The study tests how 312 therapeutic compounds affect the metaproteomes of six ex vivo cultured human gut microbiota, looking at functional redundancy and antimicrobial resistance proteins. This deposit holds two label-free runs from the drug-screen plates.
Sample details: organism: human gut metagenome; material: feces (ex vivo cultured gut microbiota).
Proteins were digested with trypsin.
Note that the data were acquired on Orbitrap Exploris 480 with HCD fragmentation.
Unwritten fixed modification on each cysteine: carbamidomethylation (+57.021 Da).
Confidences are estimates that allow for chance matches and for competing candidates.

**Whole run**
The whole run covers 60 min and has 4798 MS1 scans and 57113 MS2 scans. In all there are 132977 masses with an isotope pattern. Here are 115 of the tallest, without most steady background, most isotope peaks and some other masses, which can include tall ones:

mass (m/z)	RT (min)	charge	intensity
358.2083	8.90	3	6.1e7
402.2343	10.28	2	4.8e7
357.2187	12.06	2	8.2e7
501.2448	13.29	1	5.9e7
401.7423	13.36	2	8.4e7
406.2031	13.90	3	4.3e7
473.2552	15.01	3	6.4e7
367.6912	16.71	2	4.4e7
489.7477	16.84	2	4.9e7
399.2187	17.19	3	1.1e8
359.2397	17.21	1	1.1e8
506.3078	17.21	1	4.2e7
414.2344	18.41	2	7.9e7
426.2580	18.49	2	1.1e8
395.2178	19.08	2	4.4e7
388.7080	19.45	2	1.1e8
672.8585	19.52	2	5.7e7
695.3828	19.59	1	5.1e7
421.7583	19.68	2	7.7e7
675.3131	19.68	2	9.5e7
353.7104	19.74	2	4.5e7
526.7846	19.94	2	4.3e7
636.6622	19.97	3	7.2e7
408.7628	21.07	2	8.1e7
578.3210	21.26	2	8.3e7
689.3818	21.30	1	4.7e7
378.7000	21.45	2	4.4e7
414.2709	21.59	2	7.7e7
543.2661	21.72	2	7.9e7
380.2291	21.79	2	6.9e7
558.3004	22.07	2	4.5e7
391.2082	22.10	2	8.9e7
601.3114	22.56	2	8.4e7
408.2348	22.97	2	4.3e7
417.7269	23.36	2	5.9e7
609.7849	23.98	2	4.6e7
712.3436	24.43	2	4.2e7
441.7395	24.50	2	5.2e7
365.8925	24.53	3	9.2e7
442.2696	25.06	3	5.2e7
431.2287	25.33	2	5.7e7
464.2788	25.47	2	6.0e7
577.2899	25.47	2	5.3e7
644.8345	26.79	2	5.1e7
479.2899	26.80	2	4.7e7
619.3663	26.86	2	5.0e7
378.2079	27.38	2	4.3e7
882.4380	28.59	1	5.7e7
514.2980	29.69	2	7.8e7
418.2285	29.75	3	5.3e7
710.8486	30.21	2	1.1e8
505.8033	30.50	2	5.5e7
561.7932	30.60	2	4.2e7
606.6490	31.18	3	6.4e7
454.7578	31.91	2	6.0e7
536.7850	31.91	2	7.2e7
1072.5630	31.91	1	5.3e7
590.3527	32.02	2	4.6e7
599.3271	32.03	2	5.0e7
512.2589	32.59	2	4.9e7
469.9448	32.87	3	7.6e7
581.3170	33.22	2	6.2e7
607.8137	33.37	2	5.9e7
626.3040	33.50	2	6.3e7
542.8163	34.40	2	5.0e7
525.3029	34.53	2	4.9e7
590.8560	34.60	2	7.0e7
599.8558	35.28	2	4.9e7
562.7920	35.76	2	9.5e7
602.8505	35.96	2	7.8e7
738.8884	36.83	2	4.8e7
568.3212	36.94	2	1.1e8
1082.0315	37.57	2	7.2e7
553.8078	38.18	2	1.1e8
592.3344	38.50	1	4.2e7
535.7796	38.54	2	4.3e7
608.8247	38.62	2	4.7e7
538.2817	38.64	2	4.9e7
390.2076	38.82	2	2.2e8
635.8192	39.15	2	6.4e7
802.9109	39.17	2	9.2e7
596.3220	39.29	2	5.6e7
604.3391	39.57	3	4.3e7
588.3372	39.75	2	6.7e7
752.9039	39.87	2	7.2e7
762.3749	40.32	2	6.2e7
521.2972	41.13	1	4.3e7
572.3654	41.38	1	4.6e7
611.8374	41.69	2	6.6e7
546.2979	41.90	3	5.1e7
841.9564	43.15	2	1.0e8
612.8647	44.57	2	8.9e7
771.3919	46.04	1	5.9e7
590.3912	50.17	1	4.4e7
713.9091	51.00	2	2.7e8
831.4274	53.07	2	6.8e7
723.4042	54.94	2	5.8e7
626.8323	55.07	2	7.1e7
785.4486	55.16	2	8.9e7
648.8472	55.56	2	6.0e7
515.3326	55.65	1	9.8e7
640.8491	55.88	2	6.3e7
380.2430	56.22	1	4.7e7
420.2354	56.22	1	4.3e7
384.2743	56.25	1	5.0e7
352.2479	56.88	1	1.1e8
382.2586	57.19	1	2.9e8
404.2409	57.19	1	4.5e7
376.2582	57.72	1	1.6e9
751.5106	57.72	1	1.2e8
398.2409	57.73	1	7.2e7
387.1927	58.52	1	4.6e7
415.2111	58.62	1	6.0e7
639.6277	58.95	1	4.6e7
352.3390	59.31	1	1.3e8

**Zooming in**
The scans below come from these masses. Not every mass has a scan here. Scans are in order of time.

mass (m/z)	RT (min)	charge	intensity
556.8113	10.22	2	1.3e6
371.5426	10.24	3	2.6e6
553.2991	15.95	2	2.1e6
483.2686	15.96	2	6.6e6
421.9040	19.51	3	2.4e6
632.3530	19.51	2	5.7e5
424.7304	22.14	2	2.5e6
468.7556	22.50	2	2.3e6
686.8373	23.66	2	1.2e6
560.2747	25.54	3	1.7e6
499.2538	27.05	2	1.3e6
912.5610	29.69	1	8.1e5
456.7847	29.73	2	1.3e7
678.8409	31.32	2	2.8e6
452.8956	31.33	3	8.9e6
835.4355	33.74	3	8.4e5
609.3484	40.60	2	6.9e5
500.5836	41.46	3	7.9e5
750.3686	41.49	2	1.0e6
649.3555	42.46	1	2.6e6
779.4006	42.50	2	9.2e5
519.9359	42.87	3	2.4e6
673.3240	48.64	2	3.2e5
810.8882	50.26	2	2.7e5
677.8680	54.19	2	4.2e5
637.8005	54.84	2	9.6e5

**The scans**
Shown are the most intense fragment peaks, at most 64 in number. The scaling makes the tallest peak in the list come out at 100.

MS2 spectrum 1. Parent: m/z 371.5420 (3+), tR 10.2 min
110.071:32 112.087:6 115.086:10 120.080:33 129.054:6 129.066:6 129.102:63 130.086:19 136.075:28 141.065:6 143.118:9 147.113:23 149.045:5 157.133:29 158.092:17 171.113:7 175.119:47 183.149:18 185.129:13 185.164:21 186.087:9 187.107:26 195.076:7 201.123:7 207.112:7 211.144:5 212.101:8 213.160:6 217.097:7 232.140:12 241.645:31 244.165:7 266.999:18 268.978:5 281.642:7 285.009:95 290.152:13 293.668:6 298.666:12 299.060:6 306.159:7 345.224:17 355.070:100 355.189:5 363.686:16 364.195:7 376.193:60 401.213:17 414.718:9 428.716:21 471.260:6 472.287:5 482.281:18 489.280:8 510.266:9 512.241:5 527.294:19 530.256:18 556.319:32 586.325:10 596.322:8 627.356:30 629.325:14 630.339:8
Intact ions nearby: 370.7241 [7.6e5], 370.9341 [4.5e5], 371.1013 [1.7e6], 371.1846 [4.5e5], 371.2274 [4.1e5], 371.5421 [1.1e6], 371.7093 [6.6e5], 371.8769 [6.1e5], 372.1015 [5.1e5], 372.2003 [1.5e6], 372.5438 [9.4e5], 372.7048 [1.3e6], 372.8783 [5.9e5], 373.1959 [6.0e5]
Fragment matches: 175.119 = y1; 376.193 = y3; 489.280 = y4; 586.325 = y5; 293.668 = y5²⁺; 186.087 = b2; 527.294 = b5; 471.260 = y4-H2O; 510.266 = b5-NH3; 158.092 = a2; 112.087 = immonium R-NH3
Candidate sequences:
1) GQKVNPISNR 98%

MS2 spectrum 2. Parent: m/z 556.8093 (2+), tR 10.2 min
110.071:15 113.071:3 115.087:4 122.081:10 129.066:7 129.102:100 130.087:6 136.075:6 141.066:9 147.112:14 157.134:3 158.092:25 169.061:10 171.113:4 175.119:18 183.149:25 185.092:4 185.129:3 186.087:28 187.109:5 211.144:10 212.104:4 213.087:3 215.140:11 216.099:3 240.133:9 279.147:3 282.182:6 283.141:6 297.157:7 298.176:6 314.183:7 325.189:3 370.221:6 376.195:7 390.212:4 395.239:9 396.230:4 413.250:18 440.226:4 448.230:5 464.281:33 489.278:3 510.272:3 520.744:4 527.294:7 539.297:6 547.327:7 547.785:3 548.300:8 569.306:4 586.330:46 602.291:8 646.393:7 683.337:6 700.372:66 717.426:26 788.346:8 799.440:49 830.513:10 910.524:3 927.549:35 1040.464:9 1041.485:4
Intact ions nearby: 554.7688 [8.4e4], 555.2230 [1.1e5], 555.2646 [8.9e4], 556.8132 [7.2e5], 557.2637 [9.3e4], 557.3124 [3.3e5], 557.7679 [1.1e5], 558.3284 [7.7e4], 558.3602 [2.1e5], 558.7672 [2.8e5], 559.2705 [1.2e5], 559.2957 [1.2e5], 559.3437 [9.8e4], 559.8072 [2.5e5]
Same neutral mass as scan 1, in a different charge state and at about the same time. Shared peaks include scan 1's b2, b5, y1, y3, y4 and y5.
Fragment matches: 175.119 = y1; 376.195 = y3; 489.278 = y4; 586.330 = y5; 700.372 = y6; 799.440 = y7; 186.087 = b2; 314.183 = b3; 413.250 = b4; 527.294 = b5; 569.306 = y5-NH3; 169.061 = b2-NH3; 297.157 = b3-NH3; 395.239 = b4-H2O; 396.230 = b4-NH3; 510.272 = b5-NH3; 158.092 = a2; 548.300 = precursor-NH3²⁺; 183.149 = internal PI-CO; 211.144 = internal PI; 212.104 = internal NP; 298.176 = internal PIS; 325.189 = internal NPI
Candidate sequences:
1) GQKVNPISNR 99%

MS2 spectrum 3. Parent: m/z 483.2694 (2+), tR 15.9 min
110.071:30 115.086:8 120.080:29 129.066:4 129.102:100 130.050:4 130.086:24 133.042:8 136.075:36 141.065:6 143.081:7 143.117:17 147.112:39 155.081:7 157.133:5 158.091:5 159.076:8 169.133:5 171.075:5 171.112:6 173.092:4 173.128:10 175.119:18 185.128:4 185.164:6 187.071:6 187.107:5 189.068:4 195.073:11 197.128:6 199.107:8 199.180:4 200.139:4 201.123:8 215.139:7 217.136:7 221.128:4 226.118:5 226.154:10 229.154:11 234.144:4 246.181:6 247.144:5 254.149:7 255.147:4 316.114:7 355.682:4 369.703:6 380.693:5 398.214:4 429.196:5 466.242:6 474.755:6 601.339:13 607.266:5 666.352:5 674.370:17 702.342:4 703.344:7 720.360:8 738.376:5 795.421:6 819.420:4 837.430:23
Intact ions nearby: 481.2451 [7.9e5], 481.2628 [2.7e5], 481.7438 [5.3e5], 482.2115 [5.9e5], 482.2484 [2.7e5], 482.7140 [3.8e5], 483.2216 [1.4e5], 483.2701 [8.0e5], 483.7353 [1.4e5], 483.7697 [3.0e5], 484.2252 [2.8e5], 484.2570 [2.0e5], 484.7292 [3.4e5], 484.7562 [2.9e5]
Fragment matches: 147.112 = y1; 246.181 = y2; 674.370 = y6; 837.430 = y7; 607.266 = b5; 720.360 = b6; 819.420 = b7; 129.102 = y1-H2O; 130.086 = y1-NH3; 229.154 = y2-NH3; 702.342 = b6-H2O; 474.755 = precursor-NH3²⁺; 316.114 = internal GEE; 429.196 = internal GEEL; 136.075 = immonium Y
Candidate sequences:
1) KYGEELVK 98%

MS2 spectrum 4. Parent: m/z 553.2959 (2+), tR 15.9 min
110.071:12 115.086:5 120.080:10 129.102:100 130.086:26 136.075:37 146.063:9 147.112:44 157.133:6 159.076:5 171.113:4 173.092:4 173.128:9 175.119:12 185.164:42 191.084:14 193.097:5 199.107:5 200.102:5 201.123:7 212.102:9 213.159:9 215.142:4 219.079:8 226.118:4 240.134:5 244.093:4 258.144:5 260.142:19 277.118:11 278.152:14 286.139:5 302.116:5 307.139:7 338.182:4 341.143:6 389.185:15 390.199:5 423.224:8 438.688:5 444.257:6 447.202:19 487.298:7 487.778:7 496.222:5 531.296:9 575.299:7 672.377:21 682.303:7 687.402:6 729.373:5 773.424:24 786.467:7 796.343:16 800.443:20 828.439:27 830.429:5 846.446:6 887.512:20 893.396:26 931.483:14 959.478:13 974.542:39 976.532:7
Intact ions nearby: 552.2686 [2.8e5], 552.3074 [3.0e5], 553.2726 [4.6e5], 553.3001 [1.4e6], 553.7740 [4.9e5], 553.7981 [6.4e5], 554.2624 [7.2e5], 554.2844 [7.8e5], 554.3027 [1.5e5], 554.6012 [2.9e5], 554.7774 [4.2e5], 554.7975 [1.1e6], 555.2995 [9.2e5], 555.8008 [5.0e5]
Fragment matches: 147.112 = y1; 278.152 = y2; 531.296 = y5; 687.402 = y6; 786.467 = y7; 887.512 = y8; 444.257 = y8²⁺; 974.542 = y9; 487.778 = y9²⁺; 219.079 = b2; 575.299 = b5; 729.373 = b7; 828.439 = b8; 959.478 = b9; 129.102 = y1-H2O; 130.086 = y1-NH3; 260.142 = y2-H2O; 302.116 = b3-H2O; 191.084 = a2; 800.443 = a8; 931.483 = a9
Candidate sequences:
1) MSTVRPGVMK 99%

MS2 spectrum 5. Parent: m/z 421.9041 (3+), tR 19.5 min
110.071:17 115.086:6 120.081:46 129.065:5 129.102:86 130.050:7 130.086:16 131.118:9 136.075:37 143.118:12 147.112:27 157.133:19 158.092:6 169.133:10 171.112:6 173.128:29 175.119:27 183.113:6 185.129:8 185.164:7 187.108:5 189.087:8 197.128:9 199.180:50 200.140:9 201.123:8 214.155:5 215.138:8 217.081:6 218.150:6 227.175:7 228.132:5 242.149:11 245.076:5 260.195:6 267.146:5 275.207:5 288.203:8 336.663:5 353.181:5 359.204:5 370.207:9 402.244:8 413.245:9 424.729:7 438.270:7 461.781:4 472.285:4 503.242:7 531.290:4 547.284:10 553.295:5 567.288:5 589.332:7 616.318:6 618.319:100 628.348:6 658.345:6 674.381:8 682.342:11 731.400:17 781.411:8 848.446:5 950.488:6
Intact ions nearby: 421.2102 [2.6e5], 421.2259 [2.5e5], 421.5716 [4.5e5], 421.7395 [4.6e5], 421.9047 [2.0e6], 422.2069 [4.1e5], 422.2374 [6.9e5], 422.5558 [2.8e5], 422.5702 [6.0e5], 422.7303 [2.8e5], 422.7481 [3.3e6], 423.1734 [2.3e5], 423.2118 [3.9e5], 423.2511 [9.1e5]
Fragment matches: 147.112 = y1; 275.207 = y2; 438.270 = y3; 553.295 = y4; 682.342 = y5; 781.411 = y6; 242.149 = b2; 370.207 = b3; 129.102 = y1-H2O; 130.086 = y1-NH3; 353.181 = b3-NH3; 214.155 = a2; 136.075 = immonium Y
Candidate sequences:
1) LQQIVEDYKK 99%

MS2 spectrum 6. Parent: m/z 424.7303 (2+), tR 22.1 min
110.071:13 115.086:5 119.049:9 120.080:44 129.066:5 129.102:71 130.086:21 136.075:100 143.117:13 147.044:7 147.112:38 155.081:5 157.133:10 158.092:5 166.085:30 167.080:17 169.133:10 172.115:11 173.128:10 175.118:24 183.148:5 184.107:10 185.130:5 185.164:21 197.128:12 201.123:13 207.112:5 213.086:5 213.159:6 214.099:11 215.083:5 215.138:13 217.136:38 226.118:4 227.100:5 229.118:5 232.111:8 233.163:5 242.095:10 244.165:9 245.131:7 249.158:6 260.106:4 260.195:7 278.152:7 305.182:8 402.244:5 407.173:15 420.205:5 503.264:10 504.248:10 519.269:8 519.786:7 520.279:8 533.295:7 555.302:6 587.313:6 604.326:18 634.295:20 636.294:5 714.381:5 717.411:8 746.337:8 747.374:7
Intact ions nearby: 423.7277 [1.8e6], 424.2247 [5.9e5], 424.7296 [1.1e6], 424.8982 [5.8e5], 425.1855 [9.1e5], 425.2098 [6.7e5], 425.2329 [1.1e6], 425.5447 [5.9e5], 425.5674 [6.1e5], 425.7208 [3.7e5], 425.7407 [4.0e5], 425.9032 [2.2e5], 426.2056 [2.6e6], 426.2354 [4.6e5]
Fragment matches: 147.112 = y1; 305.182 = y3; 420.205 = y4; 533.295 = y5; 604.326 = y6; 717.411 = y7; 245.131 = b2; 129.102 = y1-H2O; 130.086 = y1-NH3; 217.136 = a2
Candidate sequences:
1) MLALDGTK 99%

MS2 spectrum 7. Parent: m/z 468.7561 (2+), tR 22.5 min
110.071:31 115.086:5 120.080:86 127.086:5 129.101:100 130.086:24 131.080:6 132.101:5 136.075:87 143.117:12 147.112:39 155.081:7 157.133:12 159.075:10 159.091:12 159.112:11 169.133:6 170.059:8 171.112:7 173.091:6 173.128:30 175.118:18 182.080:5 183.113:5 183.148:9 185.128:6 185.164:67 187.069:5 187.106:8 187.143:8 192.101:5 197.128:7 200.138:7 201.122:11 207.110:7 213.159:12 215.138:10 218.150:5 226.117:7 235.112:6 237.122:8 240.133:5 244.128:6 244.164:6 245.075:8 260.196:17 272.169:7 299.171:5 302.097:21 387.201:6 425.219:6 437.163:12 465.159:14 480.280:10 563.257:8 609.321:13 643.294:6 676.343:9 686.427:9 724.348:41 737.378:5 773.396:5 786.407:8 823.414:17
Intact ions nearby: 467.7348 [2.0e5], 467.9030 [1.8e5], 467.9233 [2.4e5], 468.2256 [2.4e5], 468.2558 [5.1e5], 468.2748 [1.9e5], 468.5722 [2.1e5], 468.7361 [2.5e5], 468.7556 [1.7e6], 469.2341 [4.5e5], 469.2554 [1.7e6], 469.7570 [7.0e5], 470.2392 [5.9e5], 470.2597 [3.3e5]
Fragment matches: 147.112 = y1; 260.196 = y2; 480.280 = y4; 609.321 = y5; 724.348 = y6; 823.414 = y7; 213.159 = b2; 129.101 = y1-H2O; 130.086 = y1-NH3; 185.164 = a2; 302.097 = internal DEG; 465.159 = internal DEGY; 136.075 = immonium Y
Candidate sequences:
1) LVDEGYIK 99%

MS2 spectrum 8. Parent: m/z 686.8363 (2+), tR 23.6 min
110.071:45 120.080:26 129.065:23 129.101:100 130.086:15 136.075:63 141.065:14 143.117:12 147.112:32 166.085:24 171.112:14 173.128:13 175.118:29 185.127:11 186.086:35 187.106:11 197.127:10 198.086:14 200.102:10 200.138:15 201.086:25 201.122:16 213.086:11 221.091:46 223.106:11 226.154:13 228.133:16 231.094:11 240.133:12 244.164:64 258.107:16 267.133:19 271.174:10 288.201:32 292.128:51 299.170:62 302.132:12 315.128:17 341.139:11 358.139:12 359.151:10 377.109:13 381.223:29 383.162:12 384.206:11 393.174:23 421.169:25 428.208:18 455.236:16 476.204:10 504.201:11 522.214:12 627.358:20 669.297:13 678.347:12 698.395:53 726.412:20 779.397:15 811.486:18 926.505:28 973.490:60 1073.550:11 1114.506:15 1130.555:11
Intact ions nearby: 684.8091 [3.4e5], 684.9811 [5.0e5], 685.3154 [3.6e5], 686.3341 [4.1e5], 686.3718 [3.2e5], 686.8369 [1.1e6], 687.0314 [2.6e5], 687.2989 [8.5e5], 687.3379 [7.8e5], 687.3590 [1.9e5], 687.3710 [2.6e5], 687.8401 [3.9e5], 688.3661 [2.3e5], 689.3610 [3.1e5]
Fragment matches: 147.112 = y1; 244.164 = y2; 381.223 = y3; 627.358 = y5; 698.395 = y6; 926.505 = y8; 1130.555 = y10; 186.086 = b3; 129.101 = y1-H2O; 130.086 = y1-NH3; 226.154 = y2-H2O; 377.109 = internal GGM(+15.99)D; 455.236 = internal AFVH; 110.071 = immonium H; 120.080 = immonium F
Candidate sequences:
1) GGAGGM(+15.99)DIAFVHPK 99%

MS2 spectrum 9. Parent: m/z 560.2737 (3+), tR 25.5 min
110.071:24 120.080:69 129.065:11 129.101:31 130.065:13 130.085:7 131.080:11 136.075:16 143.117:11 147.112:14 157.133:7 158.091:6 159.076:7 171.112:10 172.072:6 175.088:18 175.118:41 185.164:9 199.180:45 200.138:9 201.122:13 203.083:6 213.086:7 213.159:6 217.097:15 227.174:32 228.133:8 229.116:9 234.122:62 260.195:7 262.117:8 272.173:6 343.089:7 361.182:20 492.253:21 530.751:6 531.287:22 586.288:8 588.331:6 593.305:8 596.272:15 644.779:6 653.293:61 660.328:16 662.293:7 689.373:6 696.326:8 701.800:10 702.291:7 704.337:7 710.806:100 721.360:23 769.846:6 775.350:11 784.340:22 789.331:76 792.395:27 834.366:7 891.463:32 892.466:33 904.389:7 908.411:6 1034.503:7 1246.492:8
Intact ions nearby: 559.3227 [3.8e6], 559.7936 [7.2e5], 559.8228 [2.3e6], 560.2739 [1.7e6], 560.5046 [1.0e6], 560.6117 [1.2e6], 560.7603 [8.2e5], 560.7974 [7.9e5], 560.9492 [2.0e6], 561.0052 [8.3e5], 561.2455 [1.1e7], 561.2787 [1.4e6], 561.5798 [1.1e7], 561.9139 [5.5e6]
Fragment matches: no ion series assigned
Candidate sequences: none found

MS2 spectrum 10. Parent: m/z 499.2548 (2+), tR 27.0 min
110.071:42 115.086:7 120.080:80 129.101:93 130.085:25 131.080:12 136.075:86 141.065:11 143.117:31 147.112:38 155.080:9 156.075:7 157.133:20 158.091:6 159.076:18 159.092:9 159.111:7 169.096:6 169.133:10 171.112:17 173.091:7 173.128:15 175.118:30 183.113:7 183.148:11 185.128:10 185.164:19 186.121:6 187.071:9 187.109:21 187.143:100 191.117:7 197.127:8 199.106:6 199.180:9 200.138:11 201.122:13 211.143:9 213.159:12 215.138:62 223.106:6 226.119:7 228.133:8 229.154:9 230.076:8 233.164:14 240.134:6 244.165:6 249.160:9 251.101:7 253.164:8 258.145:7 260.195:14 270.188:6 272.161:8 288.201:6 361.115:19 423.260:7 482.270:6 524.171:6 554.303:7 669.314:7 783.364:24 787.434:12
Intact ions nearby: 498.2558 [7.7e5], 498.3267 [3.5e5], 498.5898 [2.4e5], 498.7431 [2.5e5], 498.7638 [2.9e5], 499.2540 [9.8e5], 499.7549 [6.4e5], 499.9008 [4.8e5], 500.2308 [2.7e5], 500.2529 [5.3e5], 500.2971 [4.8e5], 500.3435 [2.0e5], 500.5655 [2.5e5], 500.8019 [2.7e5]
Fragment matches: 147.112 = y1; 260.195 = y2; 423.260 = y3; 554.303 = y4; 783.364 = y6; 215.138 = b2; 129.101 = y1-H2O; 130.085 = y1-NH3; 197.127 = b2-H2O; 187.143 = a2; 361.115 = internal NDM; 136.075 = immonium Y
Candidate sequences:
1) TLNDMYLK 98%

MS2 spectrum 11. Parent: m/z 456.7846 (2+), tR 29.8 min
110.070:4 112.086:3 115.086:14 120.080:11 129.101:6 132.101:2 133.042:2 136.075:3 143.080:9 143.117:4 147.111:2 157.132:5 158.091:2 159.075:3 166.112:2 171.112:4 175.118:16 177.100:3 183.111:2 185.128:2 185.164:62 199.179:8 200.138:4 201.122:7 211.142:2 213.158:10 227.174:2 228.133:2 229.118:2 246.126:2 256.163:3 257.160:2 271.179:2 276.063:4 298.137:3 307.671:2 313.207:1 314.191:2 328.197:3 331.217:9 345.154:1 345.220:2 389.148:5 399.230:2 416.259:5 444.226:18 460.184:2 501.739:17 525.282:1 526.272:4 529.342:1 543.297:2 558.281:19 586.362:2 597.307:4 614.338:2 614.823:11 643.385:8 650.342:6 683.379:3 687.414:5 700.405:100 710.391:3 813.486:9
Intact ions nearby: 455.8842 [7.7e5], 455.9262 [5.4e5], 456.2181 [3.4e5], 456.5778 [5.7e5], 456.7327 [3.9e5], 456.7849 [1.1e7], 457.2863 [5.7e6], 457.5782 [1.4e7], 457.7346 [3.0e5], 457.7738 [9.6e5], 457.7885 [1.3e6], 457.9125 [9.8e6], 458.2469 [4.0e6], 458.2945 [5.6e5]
Fragment matches: 175.118 = y1; 345.220 = y3; 416.259 = y4; 529.342 = y5; 586.362 = y6; 643.385 = y7; 700.405 = y8; 813.486 = y9; 213.158 = b2; 158.091 = y1-NH3; 328.197 = y3-NH3; 399.230 = y4-NH3; 683.379 = y8-NH3; 185.164 = a2; 143.117 = internal IG-CO; 157.132 = internal LA-CO; 171.112 = internal IG; 185.128 = internal LA; 228.133 = internal IGG; 112.086 = immonium R-NH3
Candidate sequences:
1) VIGGGLAGLR 99%

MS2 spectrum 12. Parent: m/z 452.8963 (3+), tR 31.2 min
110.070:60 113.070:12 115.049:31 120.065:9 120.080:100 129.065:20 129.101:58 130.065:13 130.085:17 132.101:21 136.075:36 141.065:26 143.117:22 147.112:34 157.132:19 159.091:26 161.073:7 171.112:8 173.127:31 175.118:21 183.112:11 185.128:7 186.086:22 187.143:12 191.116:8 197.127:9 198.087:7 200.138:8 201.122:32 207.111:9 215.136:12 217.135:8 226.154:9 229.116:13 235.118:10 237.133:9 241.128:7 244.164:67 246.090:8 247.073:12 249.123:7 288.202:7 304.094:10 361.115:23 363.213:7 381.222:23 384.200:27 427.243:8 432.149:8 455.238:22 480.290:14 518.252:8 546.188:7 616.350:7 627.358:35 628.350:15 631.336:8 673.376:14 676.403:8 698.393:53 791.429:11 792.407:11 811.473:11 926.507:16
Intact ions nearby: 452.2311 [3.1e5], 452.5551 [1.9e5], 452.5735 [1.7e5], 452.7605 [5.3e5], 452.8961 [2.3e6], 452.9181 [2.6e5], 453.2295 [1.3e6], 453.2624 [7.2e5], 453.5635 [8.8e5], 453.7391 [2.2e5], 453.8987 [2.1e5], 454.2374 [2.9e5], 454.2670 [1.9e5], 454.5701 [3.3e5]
Compared with scan 8, this peptide measures about 15.99 Da lighter. The peaks in common include scan 8's b3, y1, y2, y3, y5, y6 and y8.
Fragment matches: 147.112 = y1; 244.164 = y2; 381.222 = y3; 191.116 = y3²⁺; 480.290 = y4; 627.358 = y5; 698.393 = y6; 811.473 = y7; 926.507 = y8; 115.049 = b2; 186.086 = b3; 129.101 = y1-H2O; 130.085 = y1-NH3; 226.154 = y2-H2O; 363.213 = y3-H2O; 455.238 = y8-NH3²⁺; 129.065 = internal GA; 157.132 = internal IA-CO; 185.128 = internal IA; 201.122 = internal DI-CO; 229.116 = internal DI; 235.118 = internal HP; 237.133 = internal VH; 246.090 = internal GGM; 247.073 = internal MD; 304.094 = internal GMD; 361.115 = internal GGMD; 384.200 = internal FVH; 110.070 = immonium H; 120.080 = immonium F
Candidate sequences:
1) GGAGGMDIAFVHPK 99%

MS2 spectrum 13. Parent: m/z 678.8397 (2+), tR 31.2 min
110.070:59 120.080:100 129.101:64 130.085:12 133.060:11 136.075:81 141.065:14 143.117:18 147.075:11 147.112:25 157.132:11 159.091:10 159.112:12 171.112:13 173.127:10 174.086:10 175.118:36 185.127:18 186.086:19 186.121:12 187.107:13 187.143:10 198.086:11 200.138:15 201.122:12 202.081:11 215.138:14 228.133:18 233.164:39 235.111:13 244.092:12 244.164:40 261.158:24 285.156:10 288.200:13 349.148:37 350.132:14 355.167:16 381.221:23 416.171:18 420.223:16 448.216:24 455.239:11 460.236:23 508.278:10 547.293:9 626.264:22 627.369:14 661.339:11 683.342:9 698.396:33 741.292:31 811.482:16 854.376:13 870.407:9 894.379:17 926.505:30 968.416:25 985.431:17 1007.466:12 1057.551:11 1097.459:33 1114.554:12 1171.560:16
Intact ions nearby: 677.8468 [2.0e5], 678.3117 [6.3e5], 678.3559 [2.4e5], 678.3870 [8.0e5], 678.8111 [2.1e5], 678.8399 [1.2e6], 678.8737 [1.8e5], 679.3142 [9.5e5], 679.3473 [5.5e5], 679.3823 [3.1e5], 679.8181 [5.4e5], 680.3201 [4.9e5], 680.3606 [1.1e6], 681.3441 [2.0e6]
Same neutral mass as scan 12, in a different charge state and at about the same time. The peaks in common include scan 12's b3, y1, y2, y3, y5, y6, y7 and y8.
Fragment matches: 147.112 = y1; 244.164 = y2; 381.221 = y3; 627.369 = y5; 698.396 = y6; 811.482 = y7; 926.505 = y8; 1057.551 = y9; 1114.554 = y10; 186.086 = b3; 129.101 = y1-H2O; 130.085 = y1-NH3; 455.239 = y8-NH3²⁺; 110.070 = immonium H; 120.080 = immonium F
Candidate sequences:
1) GGAGGMDIAFVHPK 99%

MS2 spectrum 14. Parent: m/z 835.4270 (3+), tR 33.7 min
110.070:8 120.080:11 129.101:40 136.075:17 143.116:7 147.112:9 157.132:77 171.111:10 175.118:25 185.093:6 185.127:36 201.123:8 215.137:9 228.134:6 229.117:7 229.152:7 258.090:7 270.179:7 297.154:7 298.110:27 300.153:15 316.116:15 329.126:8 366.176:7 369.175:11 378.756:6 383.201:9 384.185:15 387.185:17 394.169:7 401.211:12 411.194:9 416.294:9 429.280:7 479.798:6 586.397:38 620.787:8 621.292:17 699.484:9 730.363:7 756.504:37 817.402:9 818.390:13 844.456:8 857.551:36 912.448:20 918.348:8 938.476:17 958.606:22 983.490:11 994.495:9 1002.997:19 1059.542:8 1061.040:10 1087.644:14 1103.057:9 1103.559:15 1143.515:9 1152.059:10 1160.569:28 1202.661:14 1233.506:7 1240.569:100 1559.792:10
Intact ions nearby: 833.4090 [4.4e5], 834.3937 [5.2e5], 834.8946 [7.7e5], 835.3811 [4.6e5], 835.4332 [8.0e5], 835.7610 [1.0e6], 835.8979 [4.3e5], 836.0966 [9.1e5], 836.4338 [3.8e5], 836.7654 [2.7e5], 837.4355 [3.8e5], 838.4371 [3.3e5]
Fragment matches: 175.118 = y1; 416.294 = y3; 586.397 = y5; 699.484 = y6; 756.504 = y7; 378.756 = y7²⁺; 857.551 = y8; 429.280 = y8²⁺; 958.606 = y9; 479.798 = y9²⁺; 1087.644 = y10; 1202.661 = y11; 1559.792 = y15; 844.456 = y16²⁺; 938.476 = y18²⁺; 1002.997 = y19²⁺; 1059.542 = y20²⁺; 1103.057 = y21²⁺; 1160.569 = y22²⁺; 185.127 = b2; 300.153 = b3; 387.185 = b4; 994.495 = y19-NH3²⁺; 1152.059 = y22-NH3²⁺; 369.175 = b4-H2O; 157.132 = a2; 143.116 = internal GI-CO; 171.111 = internal GI; 201.123 = internal SL; 228.134 = internal GIG; 229.117 = internal ID; 1103.559 = y21²⁺ isotope
Candidate sequences:
1) AIDSLEGMKGDNADETTGIGIIKR 99%

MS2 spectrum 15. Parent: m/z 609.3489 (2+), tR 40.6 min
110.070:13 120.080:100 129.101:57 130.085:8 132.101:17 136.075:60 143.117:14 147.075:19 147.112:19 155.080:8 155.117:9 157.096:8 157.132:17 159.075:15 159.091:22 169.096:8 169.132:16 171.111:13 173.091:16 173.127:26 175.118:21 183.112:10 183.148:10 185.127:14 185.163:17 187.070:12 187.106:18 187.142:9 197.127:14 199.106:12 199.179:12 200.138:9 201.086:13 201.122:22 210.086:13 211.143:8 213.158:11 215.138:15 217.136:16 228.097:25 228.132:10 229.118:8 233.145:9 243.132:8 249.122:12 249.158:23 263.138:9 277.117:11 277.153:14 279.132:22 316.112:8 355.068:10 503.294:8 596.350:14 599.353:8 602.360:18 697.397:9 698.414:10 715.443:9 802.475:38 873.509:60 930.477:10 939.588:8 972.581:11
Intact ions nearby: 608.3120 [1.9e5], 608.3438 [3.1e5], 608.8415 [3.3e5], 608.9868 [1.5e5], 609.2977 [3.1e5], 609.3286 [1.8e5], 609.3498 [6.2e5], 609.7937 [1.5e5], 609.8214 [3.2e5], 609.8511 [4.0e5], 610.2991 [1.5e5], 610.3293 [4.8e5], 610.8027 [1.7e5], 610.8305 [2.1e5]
Fragment matches: 175.118 = y1; 503.294 = y4; 602.360 = y5; 715.443 = y6; 802.475 = y7; 873.509 = y8; 972.581 = y9; 930.477 = b10; 698.414 = y6-NH3; 228.097 = b3-H2O
Candidate sequences:
1) GSTVASIVNTLR 65%
2) GSTVASLVNTLR 35%
The I/L forms fit the peaks equally well.

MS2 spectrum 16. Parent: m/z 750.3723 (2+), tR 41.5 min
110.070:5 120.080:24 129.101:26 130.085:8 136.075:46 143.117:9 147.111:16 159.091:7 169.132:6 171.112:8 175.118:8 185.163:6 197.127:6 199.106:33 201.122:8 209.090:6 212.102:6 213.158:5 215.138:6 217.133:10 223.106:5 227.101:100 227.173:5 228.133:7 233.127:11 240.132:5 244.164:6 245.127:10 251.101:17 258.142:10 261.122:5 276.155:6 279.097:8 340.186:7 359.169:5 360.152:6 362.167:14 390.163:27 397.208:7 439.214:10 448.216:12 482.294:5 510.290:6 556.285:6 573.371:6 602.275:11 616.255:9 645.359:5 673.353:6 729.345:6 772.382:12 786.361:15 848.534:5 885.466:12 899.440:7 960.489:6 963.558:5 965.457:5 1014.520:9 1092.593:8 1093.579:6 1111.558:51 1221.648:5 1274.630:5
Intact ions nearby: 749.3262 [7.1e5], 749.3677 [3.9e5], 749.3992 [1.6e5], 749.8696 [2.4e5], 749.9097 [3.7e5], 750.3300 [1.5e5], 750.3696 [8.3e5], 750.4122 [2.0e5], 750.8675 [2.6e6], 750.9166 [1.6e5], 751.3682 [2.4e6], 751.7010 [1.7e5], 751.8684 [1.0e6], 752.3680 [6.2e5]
Fragment matches: 175.118 = y1; 573.371 = y5; 848.534 = y7; 963.558 = y8; 1092.593 = y9; 1221.648 = y10; 279.097 = b2; 251.101 = a2; 120.080 = immonium F; 136.075 = immonium Y
Candidate sequences:
1) DYEEDFKTALLR 99%

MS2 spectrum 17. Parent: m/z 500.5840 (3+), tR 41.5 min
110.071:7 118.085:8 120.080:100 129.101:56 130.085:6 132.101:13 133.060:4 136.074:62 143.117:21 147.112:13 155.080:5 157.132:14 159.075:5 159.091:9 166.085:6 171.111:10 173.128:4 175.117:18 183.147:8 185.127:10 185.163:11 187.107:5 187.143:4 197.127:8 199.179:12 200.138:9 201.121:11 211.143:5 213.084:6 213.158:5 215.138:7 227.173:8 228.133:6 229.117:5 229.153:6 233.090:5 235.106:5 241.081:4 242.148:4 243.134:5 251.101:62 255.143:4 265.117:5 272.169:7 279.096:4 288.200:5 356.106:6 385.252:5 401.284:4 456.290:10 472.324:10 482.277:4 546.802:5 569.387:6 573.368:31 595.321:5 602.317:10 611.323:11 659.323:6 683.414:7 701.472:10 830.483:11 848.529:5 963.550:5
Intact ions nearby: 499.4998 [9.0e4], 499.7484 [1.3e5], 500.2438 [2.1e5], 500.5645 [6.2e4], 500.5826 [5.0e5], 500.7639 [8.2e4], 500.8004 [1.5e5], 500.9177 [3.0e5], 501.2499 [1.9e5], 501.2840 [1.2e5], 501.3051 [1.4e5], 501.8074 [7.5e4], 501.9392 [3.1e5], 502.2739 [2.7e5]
Same neutral mass as scan 16, in a different charge state and at about the same time. Shared peaks include scan 16's b2, y1, y5, y7 and y8.
Fragment matches: 175.117 = y1; 288.200 = y2; 401.284 = y3; 472.324 = y4; 573.368 = y5; 848.529 = y7; 963.550 = y8; 482.277 = y8²⁺; 546.802 = y9²⁺; 611.323 = y10²⁺; 279.096 = b2; 602.317 = y10-H2O²⁺; 251.101 = a2; 157.132 = internal AL-CO; 185.127 = internal AL; 199.179 = internal LL-CO; 227.173 = internal LL; 120.080 = immonium F; 136.074 = immonium Y
Candidate sequences:
1) DYEEDFKTALLR 99%

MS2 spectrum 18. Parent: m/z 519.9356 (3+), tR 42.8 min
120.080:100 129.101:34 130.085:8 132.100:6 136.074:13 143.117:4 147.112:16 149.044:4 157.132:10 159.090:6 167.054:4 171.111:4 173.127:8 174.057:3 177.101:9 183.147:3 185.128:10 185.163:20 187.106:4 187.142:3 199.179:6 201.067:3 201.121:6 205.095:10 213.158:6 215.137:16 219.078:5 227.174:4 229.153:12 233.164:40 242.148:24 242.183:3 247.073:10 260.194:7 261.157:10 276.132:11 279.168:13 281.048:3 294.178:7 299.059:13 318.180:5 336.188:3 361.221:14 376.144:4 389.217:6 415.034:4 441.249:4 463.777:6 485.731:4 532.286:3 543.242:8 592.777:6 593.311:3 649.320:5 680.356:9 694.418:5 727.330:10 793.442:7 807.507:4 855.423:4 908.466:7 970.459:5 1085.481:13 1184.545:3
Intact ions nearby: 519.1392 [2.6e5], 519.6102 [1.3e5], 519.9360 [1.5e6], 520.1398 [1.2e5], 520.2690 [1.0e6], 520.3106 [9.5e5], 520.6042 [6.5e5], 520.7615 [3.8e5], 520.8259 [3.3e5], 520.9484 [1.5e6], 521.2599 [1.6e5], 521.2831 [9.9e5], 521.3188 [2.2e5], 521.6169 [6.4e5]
Fragment matches: 147.112 = y1; 294.178 = y2; 441.249 = y3; 727.330 = y6; 855.423 = y7; 970.459 = y8; 485.731 = y8²⁺; 1085.481 = y9; 543.242 = y9²⁺; 1184.545 = y10; 592.777 = y10²⁺; 649.320 = y11²⁺; 261.157 = b2; 129.101 = y1-H2O; 130.085 = y1-NH3; 233.164 = a2; 120.080 = immonium F
Candidate sequences:
1) FILVDDKGNDFFK 99%

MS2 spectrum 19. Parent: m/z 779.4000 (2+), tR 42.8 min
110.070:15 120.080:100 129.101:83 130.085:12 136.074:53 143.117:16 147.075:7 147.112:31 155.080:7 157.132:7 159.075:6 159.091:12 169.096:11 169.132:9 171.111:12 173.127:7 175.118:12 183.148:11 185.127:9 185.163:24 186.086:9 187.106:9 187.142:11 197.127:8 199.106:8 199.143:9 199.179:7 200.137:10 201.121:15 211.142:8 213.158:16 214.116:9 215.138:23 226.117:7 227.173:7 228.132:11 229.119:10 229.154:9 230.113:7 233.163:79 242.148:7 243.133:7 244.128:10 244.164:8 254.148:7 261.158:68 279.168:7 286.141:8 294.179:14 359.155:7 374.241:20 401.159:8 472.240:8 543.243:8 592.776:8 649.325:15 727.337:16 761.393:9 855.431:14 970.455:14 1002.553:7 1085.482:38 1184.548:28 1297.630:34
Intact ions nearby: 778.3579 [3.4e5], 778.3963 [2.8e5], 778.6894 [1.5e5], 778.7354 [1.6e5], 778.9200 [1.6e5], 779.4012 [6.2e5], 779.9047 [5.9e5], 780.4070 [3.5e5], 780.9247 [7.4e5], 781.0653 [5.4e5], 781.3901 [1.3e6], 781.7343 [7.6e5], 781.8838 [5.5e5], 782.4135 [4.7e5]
Same neutral mass as scan 18, at another charge and at about the same time. The peaks in common include that scan's y6, y7, y8, y9, y9²⁺, y10, y10²⁺ and y11²⁺.
Fragment matches: 147.112 = y1; 294.179 = y2; 727.337 = y6; 855.431 = y7; 970.455 = y8; 1085.482 = y9; 543.243 = y9²⁺; 1184.548 = y10; 592.776 = y10²⁺; 1297.630 = y11; 649.325 = y11²⁺; 261.158 = b2; 374.241 = b3; 129.101 = y1-H2O; 130.085 = y1-NH3; 233.163 = a2; 185.163 = internal LV-CO; 199.179 = internal IL-CO; 213.158 = internal LV; 227.173 = internal IL; 244.128 = internal DK; 359.155 = internal DDK; 120.080 = immonium F
Candidate sequences:
1) FILVDDKGNDFFK 99%

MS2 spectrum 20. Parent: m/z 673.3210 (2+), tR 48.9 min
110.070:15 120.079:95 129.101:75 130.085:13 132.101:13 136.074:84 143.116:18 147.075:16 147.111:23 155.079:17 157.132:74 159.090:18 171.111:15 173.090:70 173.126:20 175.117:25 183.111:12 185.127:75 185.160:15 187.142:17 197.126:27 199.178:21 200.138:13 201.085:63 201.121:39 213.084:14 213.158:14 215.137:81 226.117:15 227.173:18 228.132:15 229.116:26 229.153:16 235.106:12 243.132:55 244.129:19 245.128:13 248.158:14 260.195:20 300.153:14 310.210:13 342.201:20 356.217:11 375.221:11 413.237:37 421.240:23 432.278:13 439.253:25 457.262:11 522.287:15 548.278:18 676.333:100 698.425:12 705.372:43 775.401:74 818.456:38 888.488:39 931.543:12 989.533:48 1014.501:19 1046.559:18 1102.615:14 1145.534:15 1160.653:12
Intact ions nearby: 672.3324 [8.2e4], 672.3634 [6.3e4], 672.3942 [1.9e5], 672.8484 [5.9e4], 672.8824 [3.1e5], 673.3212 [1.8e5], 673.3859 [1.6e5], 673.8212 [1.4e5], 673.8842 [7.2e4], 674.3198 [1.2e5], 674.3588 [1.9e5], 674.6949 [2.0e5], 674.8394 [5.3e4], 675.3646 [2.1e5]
Fragment matches: 132.101 = y1; 260.195 = y2; 375.221 = y3; 522.287 = y4; 1014.501 = y8; 1145.534 = y9; 201.085 = b2; 173.090 = a2; 120.079 = immonium F; 136.074 = immonium Y
Candidate sequences:
1) AEMSEYLFDKL 85%

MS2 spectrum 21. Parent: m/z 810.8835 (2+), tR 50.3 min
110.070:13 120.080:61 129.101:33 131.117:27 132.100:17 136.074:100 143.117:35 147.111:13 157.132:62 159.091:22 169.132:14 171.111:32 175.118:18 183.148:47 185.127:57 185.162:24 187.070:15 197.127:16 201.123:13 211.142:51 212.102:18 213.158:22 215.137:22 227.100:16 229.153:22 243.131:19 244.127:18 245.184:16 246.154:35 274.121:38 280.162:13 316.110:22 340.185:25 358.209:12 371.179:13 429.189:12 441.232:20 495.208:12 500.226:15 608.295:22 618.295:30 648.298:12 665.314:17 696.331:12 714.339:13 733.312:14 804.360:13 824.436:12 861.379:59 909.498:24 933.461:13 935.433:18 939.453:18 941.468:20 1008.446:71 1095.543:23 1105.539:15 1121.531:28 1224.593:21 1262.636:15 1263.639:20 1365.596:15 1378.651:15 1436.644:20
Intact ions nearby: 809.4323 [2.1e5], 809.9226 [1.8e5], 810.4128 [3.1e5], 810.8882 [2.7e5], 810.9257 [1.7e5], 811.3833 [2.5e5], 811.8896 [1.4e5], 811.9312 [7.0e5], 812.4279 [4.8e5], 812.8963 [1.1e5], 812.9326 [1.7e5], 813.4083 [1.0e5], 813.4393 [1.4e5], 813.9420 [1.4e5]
Fragment matches: 175.118 = y1; 246.154 = y2; 618.295 = y5; 804.360 = y7; 861.379 = y8; 1008.446 = y9; 1121.531 = y10; 1365.596 = y12; 1436.644 = y13; 185.127 = b2; 500.226 = b5; 157.132 = a2; 316.110 = internal ADE; 120.080 = immonium F; 159.091 = immonium W
Candidate sequences:
1) AIADELFGADWADAR 99%

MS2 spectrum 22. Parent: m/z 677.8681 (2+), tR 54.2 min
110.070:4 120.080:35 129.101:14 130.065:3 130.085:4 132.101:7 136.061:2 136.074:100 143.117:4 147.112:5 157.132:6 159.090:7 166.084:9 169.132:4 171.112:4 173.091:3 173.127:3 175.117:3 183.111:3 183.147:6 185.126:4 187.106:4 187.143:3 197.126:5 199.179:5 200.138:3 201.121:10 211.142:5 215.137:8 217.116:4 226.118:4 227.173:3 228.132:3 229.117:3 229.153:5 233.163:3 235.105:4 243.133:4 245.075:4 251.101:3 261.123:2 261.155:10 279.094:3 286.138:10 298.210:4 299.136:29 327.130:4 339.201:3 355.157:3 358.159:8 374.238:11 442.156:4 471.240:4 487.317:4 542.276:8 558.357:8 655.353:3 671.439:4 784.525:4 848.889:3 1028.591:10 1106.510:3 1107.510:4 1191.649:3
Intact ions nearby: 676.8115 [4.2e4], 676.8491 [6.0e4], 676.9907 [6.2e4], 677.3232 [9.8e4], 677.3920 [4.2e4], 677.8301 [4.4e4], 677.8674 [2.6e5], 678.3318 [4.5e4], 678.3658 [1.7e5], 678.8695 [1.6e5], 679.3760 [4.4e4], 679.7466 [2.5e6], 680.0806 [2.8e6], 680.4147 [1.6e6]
Fragment matches: 147.112 = y1; 261.155 = y2; 374.238 = y3; 487.317 = y4; 558.357 = y5; 671.439 = y6; 784.525 = y7; 1028.591 = y9; 1191.649 = y10; 327.130 = b2; 442.156 = b3; 129.101 = y1-H2O; 130.085 = y1-NH3; 299.136 = a2; 157.132 = internal LA-CO; 185.126 = internal LA; 199.179 = internal LL-CO; 200.138 = internal LN-CO; 215.137 = internal EL-CO; 227.173 = internal LL; 228.132 = internal LN; 243.133 = internal EL; 245.075 = internal DE; 251.101 = internal YD-CO; 279.094 = internal YD; 298.210 = internal LLA; 358.159 = internal DEL; 471.240 = internal DELL; 136.074 = immonium Y
Candidate sequences:
1) YYDELLAILNK 99%

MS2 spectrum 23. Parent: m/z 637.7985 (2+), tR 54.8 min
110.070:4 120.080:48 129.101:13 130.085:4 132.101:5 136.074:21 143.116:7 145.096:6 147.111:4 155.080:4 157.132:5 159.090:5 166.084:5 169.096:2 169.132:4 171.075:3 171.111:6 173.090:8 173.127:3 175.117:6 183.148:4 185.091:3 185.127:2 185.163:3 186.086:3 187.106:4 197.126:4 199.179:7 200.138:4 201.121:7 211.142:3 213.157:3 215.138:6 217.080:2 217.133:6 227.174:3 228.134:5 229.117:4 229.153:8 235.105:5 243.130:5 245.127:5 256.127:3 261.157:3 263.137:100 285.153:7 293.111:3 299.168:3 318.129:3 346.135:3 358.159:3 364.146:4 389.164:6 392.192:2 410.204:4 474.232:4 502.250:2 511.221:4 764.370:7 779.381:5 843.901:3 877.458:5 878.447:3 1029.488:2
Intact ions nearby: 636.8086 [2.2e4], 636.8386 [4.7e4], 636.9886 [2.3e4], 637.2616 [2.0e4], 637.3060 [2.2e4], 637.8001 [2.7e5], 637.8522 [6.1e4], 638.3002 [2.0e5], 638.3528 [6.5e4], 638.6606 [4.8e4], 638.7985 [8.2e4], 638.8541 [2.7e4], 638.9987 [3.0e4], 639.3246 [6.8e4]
Fragment matches: 166.084 = y1; 263.137 = y2; 410.204 = y3; 173.090 = b2; 389.164 = b4; 502.250 = b5; 245.127 = y2-H2O; 392.192 = y3-H2O; 155.080 = b2-H2O; 256.127 = b3-H2O; 145.096 = a2; 201.121 = internal DI-CO; 215.138 = internal IE-CO; 217.080 = internal TD; 229.117 = internal DI; 235.105 = internal YA; 243.130 = internal IE; 293.111 = internal EY; 318.129 = internal TTD; 346.135 = internal EYA-H2O; 358.159 = internal DIE; 364.146 = internal EYA; 120.080 = immonium F; 136.074 = immonium Y
Candidate sequences:
1) ATTDIEYAFPF 99%

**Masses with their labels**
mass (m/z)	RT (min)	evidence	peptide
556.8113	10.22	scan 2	GQKVNPISNR
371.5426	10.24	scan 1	GQKVNPISNR
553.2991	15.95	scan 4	MSTVRPGVMK
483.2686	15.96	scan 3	KYGEELVK
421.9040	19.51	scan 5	LQQIVEDYKK
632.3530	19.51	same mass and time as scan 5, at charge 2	LQQIVEDYKK
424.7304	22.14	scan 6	MLALDGTK
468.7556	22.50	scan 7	LVDEGYIK
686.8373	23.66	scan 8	GGAGGM(+15.99)DIAFVHPK
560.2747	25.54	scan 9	not assigned
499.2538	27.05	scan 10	TLNDMYLK
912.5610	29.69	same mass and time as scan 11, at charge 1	VIGGGLAGLR
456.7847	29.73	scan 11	VIGGGLAGLR
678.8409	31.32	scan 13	GGAGGMDIAFVHPK
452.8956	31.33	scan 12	GGAGGMDIAFVHPK
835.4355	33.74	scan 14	AIDSLEGMKGDNADETTGIGIIKR
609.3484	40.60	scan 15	GSTVASIVNTLR (I or L uncertain)
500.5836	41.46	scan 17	DYEEDFKTALLR
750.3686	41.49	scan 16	DYEEDFKTALLR
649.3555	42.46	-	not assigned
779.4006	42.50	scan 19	FILVDDKGNDFFK
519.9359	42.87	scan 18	FILVDDKGNDFFK
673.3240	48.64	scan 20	AEMSEYLFDKL
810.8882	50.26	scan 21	AIADELFGADWADAR
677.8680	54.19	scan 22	YYDELLAILNK
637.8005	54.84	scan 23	ATTDIEYAFPF